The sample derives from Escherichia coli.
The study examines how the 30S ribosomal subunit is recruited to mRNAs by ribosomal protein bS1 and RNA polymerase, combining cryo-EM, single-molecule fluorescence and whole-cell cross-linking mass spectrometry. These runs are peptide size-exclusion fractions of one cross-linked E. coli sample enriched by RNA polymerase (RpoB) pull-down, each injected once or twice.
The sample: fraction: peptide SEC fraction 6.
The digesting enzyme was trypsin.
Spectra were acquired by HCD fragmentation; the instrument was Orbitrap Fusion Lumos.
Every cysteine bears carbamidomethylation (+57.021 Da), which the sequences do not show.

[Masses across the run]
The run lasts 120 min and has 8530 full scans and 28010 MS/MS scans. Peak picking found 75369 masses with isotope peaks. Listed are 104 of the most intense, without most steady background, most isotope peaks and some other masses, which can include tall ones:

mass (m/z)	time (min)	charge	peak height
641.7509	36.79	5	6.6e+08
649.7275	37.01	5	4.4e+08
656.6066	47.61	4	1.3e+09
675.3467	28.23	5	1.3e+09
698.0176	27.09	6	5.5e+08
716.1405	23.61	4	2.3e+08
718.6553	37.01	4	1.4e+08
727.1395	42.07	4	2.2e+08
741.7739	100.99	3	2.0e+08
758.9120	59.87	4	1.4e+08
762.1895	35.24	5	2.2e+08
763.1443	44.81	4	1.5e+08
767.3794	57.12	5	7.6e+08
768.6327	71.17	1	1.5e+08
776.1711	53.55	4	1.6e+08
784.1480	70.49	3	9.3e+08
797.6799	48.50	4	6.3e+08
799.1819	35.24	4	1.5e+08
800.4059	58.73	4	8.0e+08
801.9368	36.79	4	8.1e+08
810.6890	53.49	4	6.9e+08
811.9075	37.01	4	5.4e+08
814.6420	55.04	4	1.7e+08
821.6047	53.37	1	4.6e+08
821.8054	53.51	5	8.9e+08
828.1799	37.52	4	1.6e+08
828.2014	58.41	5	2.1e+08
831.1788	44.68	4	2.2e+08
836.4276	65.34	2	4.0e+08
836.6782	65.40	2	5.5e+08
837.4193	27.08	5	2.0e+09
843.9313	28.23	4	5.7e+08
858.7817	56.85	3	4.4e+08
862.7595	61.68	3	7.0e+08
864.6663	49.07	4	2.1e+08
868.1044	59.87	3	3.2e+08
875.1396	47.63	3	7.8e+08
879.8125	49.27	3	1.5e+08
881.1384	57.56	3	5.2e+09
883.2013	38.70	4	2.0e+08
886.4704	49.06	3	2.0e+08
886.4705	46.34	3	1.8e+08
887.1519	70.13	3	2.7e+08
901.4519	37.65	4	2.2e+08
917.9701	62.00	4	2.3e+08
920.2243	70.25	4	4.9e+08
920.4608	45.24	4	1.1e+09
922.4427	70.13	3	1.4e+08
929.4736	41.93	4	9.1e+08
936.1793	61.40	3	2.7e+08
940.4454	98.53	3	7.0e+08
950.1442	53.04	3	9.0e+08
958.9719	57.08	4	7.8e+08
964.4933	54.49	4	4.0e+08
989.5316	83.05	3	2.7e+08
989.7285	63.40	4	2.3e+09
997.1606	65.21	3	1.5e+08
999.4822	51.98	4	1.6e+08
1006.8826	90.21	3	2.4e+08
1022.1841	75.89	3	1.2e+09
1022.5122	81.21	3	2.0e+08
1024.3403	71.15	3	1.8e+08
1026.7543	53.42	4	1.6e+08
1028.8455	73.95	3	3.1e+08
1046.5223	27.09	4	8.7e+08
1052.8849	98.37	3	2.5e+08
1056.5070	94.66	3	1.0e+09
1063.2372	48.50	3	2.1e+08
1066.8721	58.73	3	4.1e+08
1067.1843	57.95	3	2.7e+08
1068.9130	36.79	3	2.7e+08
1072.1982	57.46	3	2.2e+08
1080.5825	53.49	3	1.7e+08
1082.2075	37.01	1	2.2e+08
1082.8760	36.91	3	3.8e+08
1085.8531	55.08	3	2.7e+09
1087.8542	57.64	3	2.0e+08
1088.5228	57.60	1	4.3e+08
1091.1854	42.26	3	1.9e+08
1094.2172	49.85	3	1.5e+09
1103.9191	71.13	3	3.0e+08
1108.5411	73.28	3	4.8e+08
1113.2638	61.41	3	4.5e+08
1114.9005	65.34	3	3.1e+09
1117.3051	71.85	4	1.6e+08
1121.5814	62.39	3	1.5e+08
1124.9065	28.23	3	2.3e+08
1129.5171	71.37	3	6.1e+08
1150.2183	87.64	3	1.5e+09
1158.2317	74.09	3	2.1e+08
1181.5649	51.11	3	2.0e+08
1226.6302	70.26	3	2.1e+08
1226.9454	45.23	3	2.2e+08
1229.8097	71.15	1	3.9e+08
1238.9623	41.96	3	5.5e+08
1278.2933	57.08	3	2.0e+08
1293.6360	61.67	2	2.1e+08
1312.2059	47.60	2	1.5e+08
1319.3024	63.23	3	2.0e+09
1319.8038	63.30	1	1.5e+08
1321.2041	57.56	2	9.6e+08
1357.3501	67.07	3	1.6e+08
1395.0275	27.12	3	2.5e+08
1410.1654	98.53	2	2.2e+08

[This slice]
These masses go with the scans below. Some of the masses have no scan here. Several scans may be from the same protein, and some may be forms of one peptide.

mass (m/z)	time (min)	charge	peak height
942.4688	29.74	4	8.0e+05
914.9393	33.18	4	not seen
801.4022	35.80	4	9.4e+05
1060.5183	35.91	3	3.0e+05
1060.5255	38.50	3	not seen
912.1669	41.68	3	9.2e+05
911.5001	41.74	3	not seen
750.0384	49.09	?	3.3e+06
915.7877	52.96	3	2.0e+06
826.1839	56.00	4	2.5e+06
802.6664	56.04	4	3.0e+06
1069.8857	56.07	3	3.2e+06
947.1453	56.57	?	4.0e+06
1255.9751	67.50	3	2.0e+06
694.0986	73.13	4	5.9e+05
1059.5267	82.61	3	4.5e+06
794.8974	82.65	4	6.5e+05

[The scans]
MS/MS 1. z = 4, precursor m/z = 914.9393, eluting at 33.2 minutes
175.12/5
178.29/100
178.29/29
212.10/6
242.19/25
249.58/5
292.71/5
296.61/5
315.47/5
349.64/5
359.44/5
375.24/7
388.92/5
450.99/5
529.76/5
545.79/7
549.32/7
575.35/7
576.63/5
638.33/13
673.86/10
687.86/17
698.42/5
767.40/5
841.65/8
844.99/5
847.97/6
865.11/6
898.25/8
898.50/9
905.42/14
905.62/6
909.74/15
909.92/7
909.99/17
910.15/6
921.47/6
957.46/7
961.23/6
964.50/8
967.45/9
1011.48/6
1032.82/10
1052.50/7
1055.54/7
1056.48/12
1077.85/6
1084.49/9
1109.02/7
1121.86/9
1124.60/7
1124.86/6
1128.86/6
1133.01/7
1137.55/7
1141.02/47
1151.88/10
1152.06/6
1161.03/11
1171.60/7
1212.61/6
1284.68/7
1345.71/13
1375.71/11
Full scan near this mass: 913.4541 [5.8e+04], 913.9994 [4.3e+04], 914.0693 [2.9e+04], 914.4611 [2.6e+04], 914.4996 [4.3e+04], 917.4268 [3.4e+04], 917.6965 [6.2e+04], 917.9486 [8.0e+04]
Ions assigned: y21++ = 1141.02, b15++ = 687.86, b14++ = 638.33, y21-CH4SO++ = 1109.02, y5 = 575.35, y3 = 375.24, b11++ = 545.79, y1 = 175.12
Top candidate: ALHEANAVGQVAGGVPAMCDGVTQGQDGM(+15.99)ELSLLSR picked at isotope +2
Conf.: 0.40
Other contenders: ALHEANAVGQVAGGVPAM(+15.99)CDGVTQGQDGMELSLLSR picked at isotope +2 (0.15)
The peaks do not settle the modification site.

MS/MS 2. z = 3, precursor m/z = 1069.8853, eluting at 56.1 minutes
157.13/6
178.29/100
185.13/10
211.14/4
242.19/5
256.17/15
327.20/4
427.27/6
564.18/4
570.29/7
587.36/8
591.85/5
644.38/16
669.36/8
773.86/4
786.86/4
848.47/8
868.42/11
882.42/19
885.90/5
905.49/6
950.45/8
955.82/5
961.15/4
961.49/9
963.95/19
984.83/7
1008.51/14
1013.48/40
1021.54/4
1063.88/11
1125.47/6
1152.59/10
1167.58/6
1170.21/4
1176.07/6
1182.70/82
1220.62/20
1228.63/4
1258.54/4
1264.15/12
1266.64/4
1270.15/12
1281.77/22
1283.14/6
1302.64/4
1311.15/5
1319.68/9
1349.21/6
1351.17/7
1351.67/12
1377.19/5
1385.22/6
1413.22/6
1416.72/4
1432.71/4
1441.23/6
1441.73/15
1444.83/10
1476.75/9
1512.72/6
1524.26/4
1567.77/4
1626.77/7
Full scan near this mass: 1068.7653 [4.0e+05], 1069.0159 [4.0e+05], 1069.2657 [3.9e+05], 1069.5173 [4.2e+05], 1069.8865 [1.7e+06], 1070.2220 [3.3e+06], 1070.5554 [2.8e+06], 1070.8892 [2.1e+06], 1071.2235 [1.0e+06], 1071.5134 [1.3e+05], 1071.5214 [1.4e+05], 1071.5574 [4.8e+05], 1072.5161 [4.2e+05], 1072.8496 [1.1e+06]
Ions assigned: y11 = 1182.70, b19++ = 1013.48, y12 = 1281.77, y21++ = 1220.62, b18++ = 963.95, b17++ = 882.42, y6 = 644.38, b3 = 256.17, y26++ M+1 = 1441.73, y28+++ = 1008.51, b26-NH3++ M+1 = 1351.67, y22++ = 1270.15, parent-H2O+++ = 1063.88, b2 = 185.13, y13 = 1444.83, y27++ = 1476.75, y23++ = 1319.68, y15++ = 848.47, b8 = 669.36, y5 = 587.36, y27+++ = 984.83, b16 = 1626.77, b7 = 570.29, b26-NH3++ = 1351.17, a2 = 157.13, y26++ = 1441.23, b15 = 1512.72, b12 = 1167.58, b10 = 905.49, b25++ = 1311.15, y2-H2O = 242.19, y11++ = 591.85, y24++ = 1377.19, y26-NH3++ = 1432.71, b4 = 327.20, b13 = 1266.64, b25-NH3++ = 1302.64
Top candidate: ALAAGADVVHFDVMDNHYVPNLTIGPMVLK
Conf.: 0.99

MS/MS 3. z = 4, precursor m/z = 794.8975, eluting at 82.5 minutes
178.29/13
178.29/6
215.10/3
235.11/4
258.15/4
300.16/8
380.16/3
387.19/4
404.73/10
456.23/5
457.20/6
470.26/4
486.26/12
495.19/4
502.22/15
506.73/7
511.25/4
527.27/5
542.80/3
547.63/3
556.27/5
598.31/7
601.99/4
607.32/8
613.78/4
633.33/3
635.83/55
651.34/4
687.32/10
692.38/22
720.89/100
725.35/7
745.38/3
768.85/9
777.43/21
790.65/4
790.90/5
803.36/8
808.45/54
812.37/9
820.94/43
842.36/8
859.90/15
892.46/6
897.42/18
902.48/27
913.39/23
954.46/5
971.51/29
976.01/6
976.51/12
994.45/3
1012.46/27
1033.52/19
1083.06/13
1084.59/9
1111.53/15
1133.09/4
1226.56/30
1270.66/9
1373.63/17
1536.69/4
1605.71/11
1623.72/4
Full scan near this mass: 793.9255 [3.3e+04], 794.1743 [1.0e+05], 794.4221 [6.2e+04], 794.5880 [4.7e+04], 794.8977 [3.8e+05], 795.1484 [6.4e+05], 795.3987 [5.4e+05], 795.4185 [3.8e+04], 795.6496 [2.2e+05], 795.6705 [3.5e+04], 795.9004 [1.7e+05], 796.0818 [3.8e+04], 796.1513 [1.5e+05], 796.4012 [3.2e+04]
Ions assigned: y14++ = 720.89, y12++ = 635.83, y8 = 808.45, y16++ = 820.94, b12 = 1226.56, y9 = 971.51, y17++ = 902.48, b10 = 1012.46, b9 = 913.39, y13++ = 692.38, y15++ = 777.43, y19++ = 1033.52, b13 = 1373.63, b11 = 1111.53, b5 = 502.22, y20++ = 1083.06, y9++ = 486.26, y18++ M+1 = 976.51, b15-H2O = 1605.71, y8++ = 404.73, y10 = 1084.59, y12 = 1270.66, b8 = 842.36, y11++ = 607.32, int(LGE) = 300.16, y6 = 598.31, y18++ = 976.01, y25+++ = 892.46, y4 = 456.23, parent-NH3++++ M+1 = 790.90, y5 = 527.27, b15 = 1623.72, parent-NH3++++ = 790.65, b14 = 1536.69, int(PDQAV) = 511.25, int(SLG) = 258.15, y17+++ = 601.99, b4 = 387.19, int(VD) = 215.10, b10-H2O = 994.45, y16+++ = 547.63, y10++ = 542.80
Top candidate: TDGLDPDQAVVDFYSLGLGEIYPIAASHGR
Conf.: 0.99

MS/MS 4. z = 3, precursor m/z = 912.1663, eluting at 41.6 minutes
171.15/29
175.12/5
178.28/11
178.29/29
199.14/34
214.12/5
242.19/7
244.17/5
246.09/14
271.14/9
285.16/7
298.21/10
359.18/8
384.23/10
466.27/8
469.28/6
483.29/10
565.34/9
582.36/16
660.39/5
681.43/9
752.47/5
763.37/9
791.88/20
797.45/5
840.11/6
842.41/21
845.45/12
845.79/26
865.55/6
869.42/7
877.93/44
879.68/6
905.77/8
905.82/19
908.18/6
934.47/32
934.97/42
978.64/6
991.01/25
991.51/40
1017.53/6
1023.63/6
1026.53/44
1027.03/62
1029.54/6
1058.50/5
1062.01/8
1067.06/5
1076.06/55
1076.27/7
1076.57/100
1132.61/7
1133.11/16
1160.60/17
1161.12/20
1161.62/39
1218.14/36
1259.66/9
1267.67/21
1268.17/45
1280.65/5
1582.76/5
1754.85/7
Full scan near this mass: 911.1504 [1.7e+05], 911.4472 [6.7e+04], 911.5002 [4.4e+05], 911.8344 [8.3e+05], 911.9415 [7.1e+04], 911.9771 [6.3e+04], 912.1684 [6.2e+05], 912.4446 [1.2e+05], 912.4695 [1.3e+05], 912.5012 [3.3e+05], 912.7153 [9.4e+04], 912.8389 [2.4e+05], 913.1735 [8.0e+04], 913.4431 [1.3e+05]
Ions assigned: y21++ M+1 = 1076.57, y20++ M+1 = 1027.03, y21++ = 1076.06, y25++ M+1 = 1268.17, y20++ = 1026.53, y17++ = 877.93, y18++ M+1 = 934.97, y19++ M+1 = 991.51, y23++ M+1 = 1161.62, y24++ = 1218.14, b2 = 199.14, y18++ = 934.47, a2 = 171.15, y25+++ M+1 = 845.79, y19++ = 991.01, y16++ = 842.41, y25++ = 1267.67, y23++ = 1161.12, y15++ = 791.88, parent-NH3+++ = 905.82, y22++ M+1 = 1133.11, b6 = 582.36, y25+++ = 845.45, b3 = 298.21, int(VNGI) = 384.23, b6-NH3 = 565.34, y14++ = 763.37, int(VNG) = 271.14, b7 = 681.43, y22++ = 1132.61, int(NGI) = 285.16, y17 = 1754.85, b10 = 978.64, y9 = 1029.54, b5 = 469.28, y20-H2O++ = 1017.53, b9 = 865.55, y1 = 175.12, y21-H2O++ = 1067.06, y15 = 1582.76, y7 = 797.45, y11 = 1280.65, b8 = 752.47, int(VN) = 214.12, y6 = 660.39
Top candidate: VVVNGIVALLATGGSTNHTMHLVAMAR picked at isotope +2
Conf.: 0.99

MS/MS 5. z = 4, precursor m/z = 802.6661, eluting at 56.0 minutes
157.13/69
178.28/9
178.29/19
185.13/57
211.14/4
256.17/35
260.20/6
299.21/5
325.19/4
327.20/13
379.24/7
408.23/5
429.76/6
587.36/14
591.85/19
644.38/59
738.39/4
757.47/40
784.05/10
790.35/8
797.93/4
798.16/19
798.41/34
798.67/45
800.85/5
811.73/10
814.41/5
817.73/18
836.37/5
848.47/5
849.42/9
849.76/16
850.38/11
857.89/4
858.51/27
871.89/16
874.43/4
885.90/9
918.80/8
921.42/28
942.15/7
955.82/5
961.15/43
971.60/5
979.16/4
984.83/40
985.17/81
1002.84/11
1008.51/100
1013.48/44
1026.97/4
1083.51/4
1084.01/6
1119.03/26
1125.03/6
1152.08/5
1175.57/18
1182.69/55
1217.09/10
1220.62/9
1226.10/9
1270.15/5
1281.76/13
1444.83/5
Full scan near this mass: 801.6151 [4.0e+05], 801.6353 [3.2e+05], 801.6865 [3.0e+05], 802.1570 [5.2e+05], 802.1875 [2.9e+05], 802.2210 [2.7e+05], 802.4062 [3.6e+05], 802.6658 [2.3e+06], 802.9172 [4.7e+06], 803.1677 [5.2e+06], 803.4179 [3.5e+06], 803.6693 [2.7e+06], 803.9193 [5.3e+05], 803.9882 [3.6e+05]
Same neutral mass as scan 2, in a different charge state and at about the same time. The peaks in common include that scan's y11++, y12, y13, y15++, y21++, y22++, y27+++ and y28+++.
Ions assigned: y28+++ = 1008.51, y27+++ M+1 = 985.17, a2 = 157.13, y6 = 644.38, b2 = 185.13, y11 = 1182.69, parent-NH3++++ M+1 = 798.67, b19++ = 1013.48, y26+++ = 961.15, y27+++ = 984.83, y7 = 757.47, b3 = 256.17, parent-NH3++++ = 798.41, y8 = 858.51, b21++ = 1119.03, parent-H2O++++ = 798.16, y11++ = 591.85, b23+++ = 817.73, b22++ = 1175.57, y5 = 587.36, b4 = 327.20, y12 = 1281.76, b22+++ = 784.05, b23-H2O++ = 1217.09, b23++ = 1226.10, y21++ = 1220.62, y7++ = 379.24, y25+++ = 942.15, y2 = 260.20, y8++ = 429.76, a4 = 299.21, y13 = 1444.83, y22++ = 1270.15, y15++ = 848.47, y9 = 971.60, y20++ = 1152.08, b25+++ = 874.43, int(PNL) = 325.19
Top candidate: ALAAGADVVHFDVMDNHYVPNLTIGPMVLK
Conf.: 0.99

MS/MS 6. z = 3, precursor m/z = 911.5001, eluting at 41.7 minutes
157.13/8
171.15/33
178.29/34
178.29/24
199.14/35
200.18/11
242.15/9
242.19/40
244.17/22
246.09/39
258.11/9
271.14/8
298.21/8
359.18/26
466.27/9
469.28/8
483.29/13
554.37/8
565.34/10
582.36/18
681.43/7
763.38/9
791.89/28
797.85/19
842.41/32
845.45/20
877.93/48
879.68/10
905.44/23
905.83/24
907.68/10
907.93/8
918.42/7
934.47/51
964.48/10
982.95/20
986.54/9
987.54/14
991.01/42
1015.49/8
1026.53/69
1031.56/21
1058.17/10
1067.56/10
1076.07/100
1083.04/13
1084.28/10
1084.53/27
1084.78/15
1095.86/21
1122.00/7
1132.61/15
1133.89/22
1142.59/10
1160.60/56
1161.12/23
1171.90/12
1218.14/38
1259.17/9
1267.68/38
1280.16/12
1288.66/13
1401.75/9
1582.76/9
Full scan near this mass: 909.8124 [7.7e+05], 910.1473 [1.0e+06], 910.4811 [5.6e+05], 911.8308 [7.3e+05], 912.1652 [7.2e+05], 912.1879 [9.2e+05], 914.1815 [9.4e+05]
Ions assigned: y21++ = 1076.07, y20++ = 1026.53, y18++ = 934.47, y17++ = 877.93, y19++ = 991.01, y24++ = 1218.14, y25++ = 1267.68, b2 = 199.14, a2 = 171.15, y16++ = 842.41, y15++ = 791.89, parent-NH3+++ = 905.83, y23++ = 1161.12, y25+++ = 845.45, b6 = 582.36, y22++ = 1132.61, y21-NH3++ = 1067.56, b6-NH3 = 565.34, y14++ = 763.38, y25-NH3++ = 1259.17, y15 = 1582.76, b3 = 298.21, a6 = 554.37, b5 = 469.28, int(VNG) = 271.14, b7 = 681.43
Top candidate: VVVNGIVALLATGGSTNHTMHLVAMAR
Conf.: 0.90

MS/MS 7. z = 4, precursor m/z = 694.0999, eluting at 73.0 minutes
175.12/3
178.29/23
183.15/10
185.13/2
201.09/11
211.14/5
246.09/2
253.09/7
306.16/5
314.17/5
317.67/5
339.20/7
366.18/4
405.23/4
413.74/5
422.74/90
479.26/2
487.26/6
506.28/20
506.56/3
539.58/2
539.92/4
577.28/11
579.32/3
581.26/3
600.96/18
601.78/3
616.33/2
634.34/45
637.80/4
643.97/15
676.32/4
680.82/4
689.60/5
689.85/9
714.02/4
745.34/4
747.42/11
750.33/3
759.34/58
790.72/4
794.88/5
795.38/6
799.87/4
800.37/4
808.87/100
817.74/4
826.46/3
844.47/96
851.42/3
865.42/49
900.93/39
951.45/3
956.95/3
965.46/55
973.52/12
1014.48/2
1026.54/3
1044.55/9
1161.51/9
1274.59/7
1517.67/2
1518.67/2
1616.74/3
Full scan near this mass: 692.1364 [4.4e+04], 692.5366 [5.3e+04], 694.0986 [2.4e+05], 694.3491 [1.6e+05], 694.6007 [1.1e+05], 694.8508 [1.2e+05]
Ions assigned: b13++ = 808.87, y7 = 844.47, y7++ = 422.74, b12++ = 759.34, b16++ = 965.46, b14++ = 865.42, y5 = 634.34, b15++ = 900.93, y4 = 506.28, b15+++ = 600.96, b16+++ = 643.97, y8 = 973.52, b14+++ = 577.28, int(AE) = 201.09, y6 = 747.42, int(PI-CO) = 183.15, y9 = 1044.55, parent-NH3++++ = 689.85, b2 = 253.09, int(PIQ) = 339.20, y8++ = 487.26, int(PI) = 211.14, y2 = 306.16, y5++ = 317.67, int(LAE) = 314.17, parent-H2O++++ = 689.60, y7-H2O++ = 413.74, y3 = 405.23, b3 = 366.18, b13-NH3++ = 800.37, b17+++ = 676.32, b18+++ = 714.02, b13+++ M+1 = 539.92, b13-H2O++ = 799.87, b12+++ = 506.56, b10++ = 601.78, y9-H2O = 1026.54, y1 = 175.12, y7-H2O = 826.46, b16-NH3++ = 956.95, y10++ = 579.32, b12-H2O++ = 750.33, b13 = 1616.74, b8 = 951.45, b4 = 479.26, b12 M+1 = 1518.67, b13+++ = 539.58, int(LA) = 185.13, b12 = 1517.67, y5-H2O = 616.33
Top candidate: DHLLDELDHNWEVLAEPIQTVMR
Conf.: 0.99

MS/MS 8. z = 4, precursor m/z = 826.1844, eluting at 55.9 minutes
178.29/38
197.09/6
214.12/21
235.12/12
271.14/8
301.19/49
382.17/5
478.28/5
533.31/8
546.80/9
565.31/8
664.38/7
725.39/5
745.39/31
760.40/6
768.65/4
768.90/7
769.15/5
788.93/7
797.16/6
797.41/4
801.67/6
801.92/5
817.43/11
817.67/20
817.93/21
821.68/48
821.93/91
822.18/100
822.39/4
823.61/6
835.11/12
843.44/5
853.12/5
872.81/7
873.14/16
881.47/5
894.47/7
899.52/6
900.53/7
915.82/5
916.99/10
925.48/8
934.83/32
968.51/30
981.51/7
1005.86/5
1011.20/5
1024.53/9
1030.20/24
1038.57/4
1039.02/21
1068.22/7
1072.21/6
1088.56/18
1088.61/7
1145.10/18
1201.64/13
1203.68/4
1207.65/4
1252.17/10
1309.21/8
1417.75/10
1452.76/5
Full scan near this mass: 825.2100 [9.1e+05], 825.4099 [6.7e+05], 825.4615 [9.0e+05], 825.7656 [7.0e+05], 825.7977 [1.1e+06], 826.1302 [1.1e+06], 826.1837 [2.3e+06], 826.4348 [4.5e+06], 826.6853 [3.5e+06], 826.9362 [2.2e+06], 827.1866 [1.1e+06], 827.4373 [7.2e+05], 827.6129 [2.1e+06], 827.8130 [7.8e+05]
Ions assigned: parent-NH3++++ M+1 = 822.18, parent-NH3++++ = 821.93, parent-H2O++++ = 821.68, y26+++ = 934.83, y7 = 745.39, y27+++ = 968.51, y29+++ = 1030.20, y19++ = 1039.02, b2 = 214.12, y20++ = 1088.56, y21++ = 1145.10, y24+++ M+1 = 873.14, y22++ = 1201.64, int(PH) = 235.12, y23+++ = 835.11, y17++ = 916.99, y23++ = 1252.17, y10++ = 546.80, b3 = 271.14, y5 = 533.31, y24+++ = 872.81, y18++ = 981.51, y30+++ = 1068.22, b2-NH3 = 197.09, y14++ = 760.40, y28+++ = 1011.20, b4-NH3 = 382.17, y25+++ = 915.82, b24+++ = 853.12, y16++ = 881.47
Top candidate: VNGQTGELTLLVDEAELAAREPHIPDLSASR
Conf.: 0.99

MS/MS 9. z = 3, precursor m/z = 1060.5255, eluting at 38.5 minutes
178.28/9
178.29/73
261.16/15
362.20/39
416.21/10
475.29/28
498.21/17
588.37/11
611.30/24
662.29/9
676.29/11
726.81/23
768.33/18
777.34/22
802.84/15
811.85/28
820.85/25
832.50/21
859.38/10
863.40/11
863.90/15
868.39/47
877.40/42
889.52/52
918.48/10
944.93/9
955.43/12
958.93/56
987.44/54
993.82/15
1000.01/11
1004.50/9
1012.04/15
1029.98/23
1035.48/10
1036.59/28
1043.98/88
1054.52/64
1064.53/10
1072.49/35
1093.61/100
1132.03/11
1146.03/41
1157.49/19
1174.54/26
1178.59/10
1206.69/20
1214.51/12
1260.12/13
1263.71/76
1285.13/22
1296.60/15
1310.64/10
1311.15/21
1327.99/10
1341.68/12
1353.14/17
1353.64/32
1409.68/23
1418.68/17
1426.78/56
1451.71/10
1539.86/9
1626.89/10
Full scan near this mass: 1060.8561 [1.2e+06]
Ions assigned: parent-H2O+++ = 1054.52, y25-H2O++ = 1409.68, y23++ M+1 = 1311.15, y25++ = 1418.68, y22++ = 1260.12, y18++ = 1000.01, y23++ = 1310.64, y17++ = 918.48, y19++ = 1064.53, y21++ = 1178.59, y4 = 416.21
Top candidate: ETISETYDLEYGTDQLEIHVDAIKPGDK
Conf.: 0.90

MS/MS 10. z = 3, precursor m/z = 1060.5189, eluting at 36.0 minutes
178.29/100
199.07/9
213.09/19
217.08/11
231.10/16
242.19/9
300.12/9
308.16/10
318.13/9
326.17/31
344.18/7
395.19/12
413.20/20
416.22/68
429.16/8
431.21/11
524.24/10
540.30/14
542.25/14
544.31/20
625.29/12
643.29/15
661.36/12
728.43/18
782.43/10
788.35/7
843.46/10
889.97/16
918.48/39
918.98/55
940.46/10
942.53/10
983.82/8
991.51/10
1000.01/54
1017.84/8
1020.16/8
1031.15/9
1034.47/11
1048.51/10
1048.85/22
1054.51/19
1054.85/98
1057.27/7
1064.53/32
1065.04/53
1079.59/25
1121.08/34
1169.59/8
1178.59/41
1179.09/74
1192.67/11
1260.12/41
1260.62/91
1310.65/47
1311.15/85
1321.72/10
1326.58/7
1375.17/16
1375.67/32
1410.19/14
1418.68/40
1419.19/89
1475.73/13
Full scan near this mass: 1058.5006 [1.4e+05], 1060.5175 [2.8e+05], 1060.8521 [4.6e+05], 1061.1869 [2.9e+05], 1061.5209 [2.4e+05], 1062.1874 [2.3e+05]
Same precursor as scan 9, but 3 min earlier. Shared peaks include scan 9's y4, y17++, y18++, y19++, y21++, y22++, y23++ and y25++.
Ions assigned: parent-NH3+++ = 1054.85, y22++ M+1 = 1260.62, y25++ M+1 = 1419.19, y23++ M+1 = 1311.15, y21++ M+1 = 1179.09, y4 = 416.22, y17++ M+1 = 918.98, y18++ = 1000.01, y19++ M+1 = 1065.04, y23++ = 1310.65, y21++ = 1178.59, y22++ = 1260.12, y25++ = 1418.68, y17++ = 918.48, y20++ = 1121.08, y19++ = 1064.53, y24++ M+1 = 1375.67, b3-H2O = 326.17, y10 = 1079.59, b4-H2O = 413.20, y5 = 544.31, parent-H2O+++ = 1054.51, b2-H2O = 213.09, y7 = 728.43, b2 = 231.10, y24++ = 1375.17, y16++ = 889.97, b6-H2O = 643.29, b5-H2O = 542.25, y10++ = 540.30, y12++ = 661.36, b4 = 431.21, y11 = 1192.67, b9-H2O = 1034.47, int(SE) = 217.08, y12 = 1321.72, y8 = 843.46, y9 = 942.53, y18-NH3++ = 991.51, int(SET) = 318.13, int(SE-H2O) = 199.07, int(SET-H2O) = 300.12, int(IK) = 242.19, y21-H2O++ = 1169.59, y26+++ = 983.82, b3 = 344.18, b11-H2O = 1326.58
Top candidate: ETISETYDLEYGTDQLEIHVDAIKPGDK
Conf.: 0.99

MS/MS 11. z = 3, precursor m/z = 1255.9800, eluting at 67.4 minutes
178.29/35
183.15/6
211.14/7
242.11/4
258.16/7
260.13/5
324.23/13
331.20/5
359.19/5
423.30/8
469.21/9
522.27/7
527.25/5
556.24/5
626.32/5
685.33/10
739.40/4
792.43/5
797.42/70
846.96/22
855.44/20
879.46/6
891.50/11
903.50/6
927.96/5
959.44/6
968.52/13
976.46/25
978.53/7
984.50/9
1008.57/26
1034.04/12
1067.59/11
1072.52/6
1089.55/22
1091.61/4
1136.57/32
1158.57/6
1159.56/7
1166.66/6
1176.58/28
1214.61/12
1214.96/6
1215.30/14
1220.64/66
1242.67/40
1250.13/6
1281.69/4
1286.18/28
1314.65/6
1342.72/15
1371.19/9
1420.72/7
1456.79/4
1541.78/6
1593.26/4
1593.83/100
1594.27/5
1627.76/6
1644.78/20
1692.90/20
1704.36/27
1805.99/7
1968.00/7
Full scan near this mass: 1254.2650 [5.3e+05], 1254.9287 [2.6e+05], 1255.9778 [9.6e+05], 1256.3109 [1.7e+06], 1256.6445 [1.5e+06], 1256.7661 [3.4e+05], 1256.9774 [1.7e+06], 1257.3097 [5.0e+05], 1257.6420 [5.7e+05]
Ions assigned: y31++ = 1704.36, y22++ = 1214.61, y25++ = 1371.19, y26++ = 1420.72, y23++ = 1250.13, y24++ = 1314.65, y19-NH3++ = 1072.52, y28++ = 1541.78, b4 = 359.19, b3 = 260.13, a4 = 331.20, b3-H2O = 242.11
Top candidate: TSAVPVENQVIEAPAVVFESQHDVMPAFEAGLLDR
Conf.: 0.60

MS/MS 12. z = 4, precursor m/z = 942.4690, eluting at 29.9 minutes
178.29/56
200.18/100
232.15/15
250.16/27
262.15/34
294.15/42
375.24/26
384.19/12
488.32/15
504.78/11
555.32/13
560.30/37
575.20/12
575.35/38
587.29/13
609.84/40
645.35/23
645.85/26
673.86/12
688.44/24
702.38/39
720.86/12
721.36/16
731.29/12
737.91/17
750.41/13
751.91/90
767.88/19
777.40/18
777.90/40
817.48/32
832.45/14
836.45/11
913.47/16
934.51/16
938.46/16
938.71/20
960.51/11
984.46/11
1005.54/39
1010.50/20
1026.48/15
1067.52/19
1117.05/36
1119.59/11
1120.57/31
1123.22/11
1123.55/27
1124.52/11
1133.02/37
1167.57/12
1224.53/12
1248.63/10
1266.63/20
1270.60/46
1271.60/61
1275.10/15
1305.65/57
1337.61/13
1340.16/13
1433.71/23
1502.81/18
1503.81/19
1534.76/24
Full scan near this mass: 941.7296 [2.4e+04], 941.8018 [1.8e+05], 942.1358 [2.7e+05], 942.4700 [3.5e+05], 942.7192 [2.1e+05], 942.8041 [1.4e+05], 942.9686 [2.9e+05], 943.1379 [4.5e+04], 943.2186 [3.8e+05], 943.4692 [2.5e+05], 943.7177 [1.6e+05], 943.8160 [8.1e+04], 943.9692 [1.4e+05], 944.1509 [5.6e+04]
Ions assigned: b16++ = 751.91, y12 = 1305.65, b12++ = 609.84, b15++ = 702.38, y9 = 1005.54, y5 = 575.35, b11++ = 560.30, y21++ = 1133.02, b23++ = 1117.05, y2 = 262.15, y7 = 817.48, y10 = 1120.57, b13++ M+1 = 645.85, y3 = 375.24, y6 = 688.44, y14 = 1534.76, y13 = 1433.71, b13++ = 645.35, y14++ = 767.88, b22++ = 1067.52, b16 M+1 = 1503.81, b16 = 1502.81, b9 = 934.51, y4 = 488.32, y25++ = 1275.10, int(PAMCD) = 575.20, b14++ = 673.86, b24++ = 1167.57, b11 = 1119.59, y11 = 1248.63
Top candidate: KALHEANAVGQVAGGVPAMCDGVTQGQDGMELSLLSR
Conf.: 0.99

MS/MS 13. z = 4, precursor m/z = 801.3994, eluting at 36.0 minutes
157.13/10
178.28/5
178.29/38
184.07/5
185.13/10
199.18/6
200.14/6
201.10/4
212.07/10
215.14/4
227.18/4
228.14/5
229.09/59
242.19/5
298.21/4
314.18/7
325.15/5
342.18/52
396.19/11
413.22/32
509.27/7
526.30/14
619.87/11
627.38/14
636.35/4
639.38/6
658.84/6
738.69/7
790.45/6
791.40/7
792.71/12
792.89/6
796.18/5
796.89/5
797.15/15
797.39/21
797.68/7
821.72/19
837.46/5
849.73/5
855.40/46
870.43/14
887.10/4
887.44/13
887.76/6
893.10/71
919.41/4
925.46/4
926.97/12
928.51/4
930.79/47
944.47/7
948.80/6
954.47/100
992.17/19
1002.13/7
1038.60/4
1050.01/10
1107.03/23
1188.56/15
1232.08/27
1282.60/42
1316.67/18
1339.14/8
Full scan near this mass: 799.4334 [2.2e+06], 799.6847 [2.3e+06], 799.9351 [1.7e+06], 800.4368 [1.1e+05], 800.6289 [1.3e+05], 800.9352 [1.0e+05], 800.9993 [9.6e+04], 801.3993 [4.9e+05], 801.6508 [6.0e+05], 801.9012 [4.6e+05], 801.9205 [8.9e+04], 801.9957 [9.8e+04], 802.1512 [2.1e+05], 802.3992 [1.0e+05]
Ions assigned: y24+++ = 954.47, y22+++ = 893.10, b2 = 229.09, b3 = 342.18, y23+++ = 930.79, y21+++ = 855.40, y21++ = 1282.60, b4 = 413.22, y20++ = 1232.08, y18++ = 1107.03, parent-NH3++++ M+1 = 797.39, y25+++ = 992.17, y20+++ = 821.72, y10 = 1316.67, y19++ = 1188.56, parent-NH3++++ = 797.15, y14++ = 870.43, b5 = 526.30, y5 = 627.38, y19+++ = 792.71, y15++ = 926.97, b4-NH3 = 396.19, int(IA) = 185.13, b2-NH3 = 212.07, y17++ = 1050.01, int(IA-CO) = 157.13, y22++ = 1339.14, b5-NH3 = 509.27, a3 = 314.18, y12++ = 791.40, b6 = 639.38, y6 = 790.45, int(NI-CO) = 200.14, y10++ = 658.84, int(II-CO) = 199.18, b3-NH3 = 325.15, int(NI) = 228.14, parent-H2O++++ = 796.89, a2 = 201.10, int(IAI) = 298.21, int(IT) = 215.14, int(II) = 227.18
Top candidate: NNIAIITSYNDMLSAHQPYEHYPEIIR
Conf.: 0.99

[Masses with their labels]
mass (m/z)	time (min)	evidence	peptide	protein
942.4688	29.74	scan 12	KALHEANAVGQVAGGVPAMCDGVTQGQDGMELSLLSR	edd
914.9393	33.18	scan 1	ALHEANAVGQVAGGVPAMCDGVTQGQDGM(+15.99)ELSLLSR picked at isotope +2 (only a guess)	edd, if the peptide is right
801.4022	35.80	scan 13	NNIAIITSYNDMLSAHQPYEHYPEIIR	edd
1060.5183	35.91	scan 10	ETISETYDLEYGTDQLEIHVDAIKPGDK	apt
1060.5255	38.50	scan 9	ETISETYDLEYGTDQLEIHVDAIKPGDK	apt
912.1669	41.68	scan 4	VVVNGIVALLATGGSTNHTMHLVAMAR picked at isotope +2	edd
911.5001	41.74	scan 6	VVVNGIVALLATGGSTNHTMHLVAMAR	edd
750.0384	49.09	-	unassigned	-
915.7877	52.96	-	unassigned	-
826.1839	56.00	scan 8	VNGQTGELTLLVDEAELAAREPHIPDLSASR	edd
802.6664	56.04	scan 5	ALAAGADVVHFDVMDNHYVPNLTIGPMVLK	rpe
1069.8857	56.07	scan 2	ALAAGADVVHFDVMDNHYVPNLTIGPMVLK	rpe
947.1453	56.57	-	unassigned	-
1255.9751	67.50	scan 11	TSAVPVENQVIEAPAVVFESQHDVMPAFEAGLLDR (uncertain)	edd, if the peptide is right
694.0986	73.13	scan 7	DHLLDELDHNWEVLAEPIQTVMR	purB
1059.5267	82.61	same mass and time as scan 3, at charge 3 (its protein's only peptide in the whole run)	TDGLDPDQAVVDFYSLGLGEIYPIAASHGR	der (rests on one peptide)
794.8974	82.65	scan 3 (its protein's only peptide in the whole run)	TDGLDPDQAVVDFYSLGLGEIYPIAASHGR	der (rests on one peptide)

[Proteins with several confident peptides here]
- Scans 4, 6, 8, 12 and 13: 4 peptides of Phosphogluconate dehydratase (edd, P0ADF7). These scans cover residues 66-129, 286-312 and 546-576 of its 603 residues. Scans 1 and 11 may belong here too.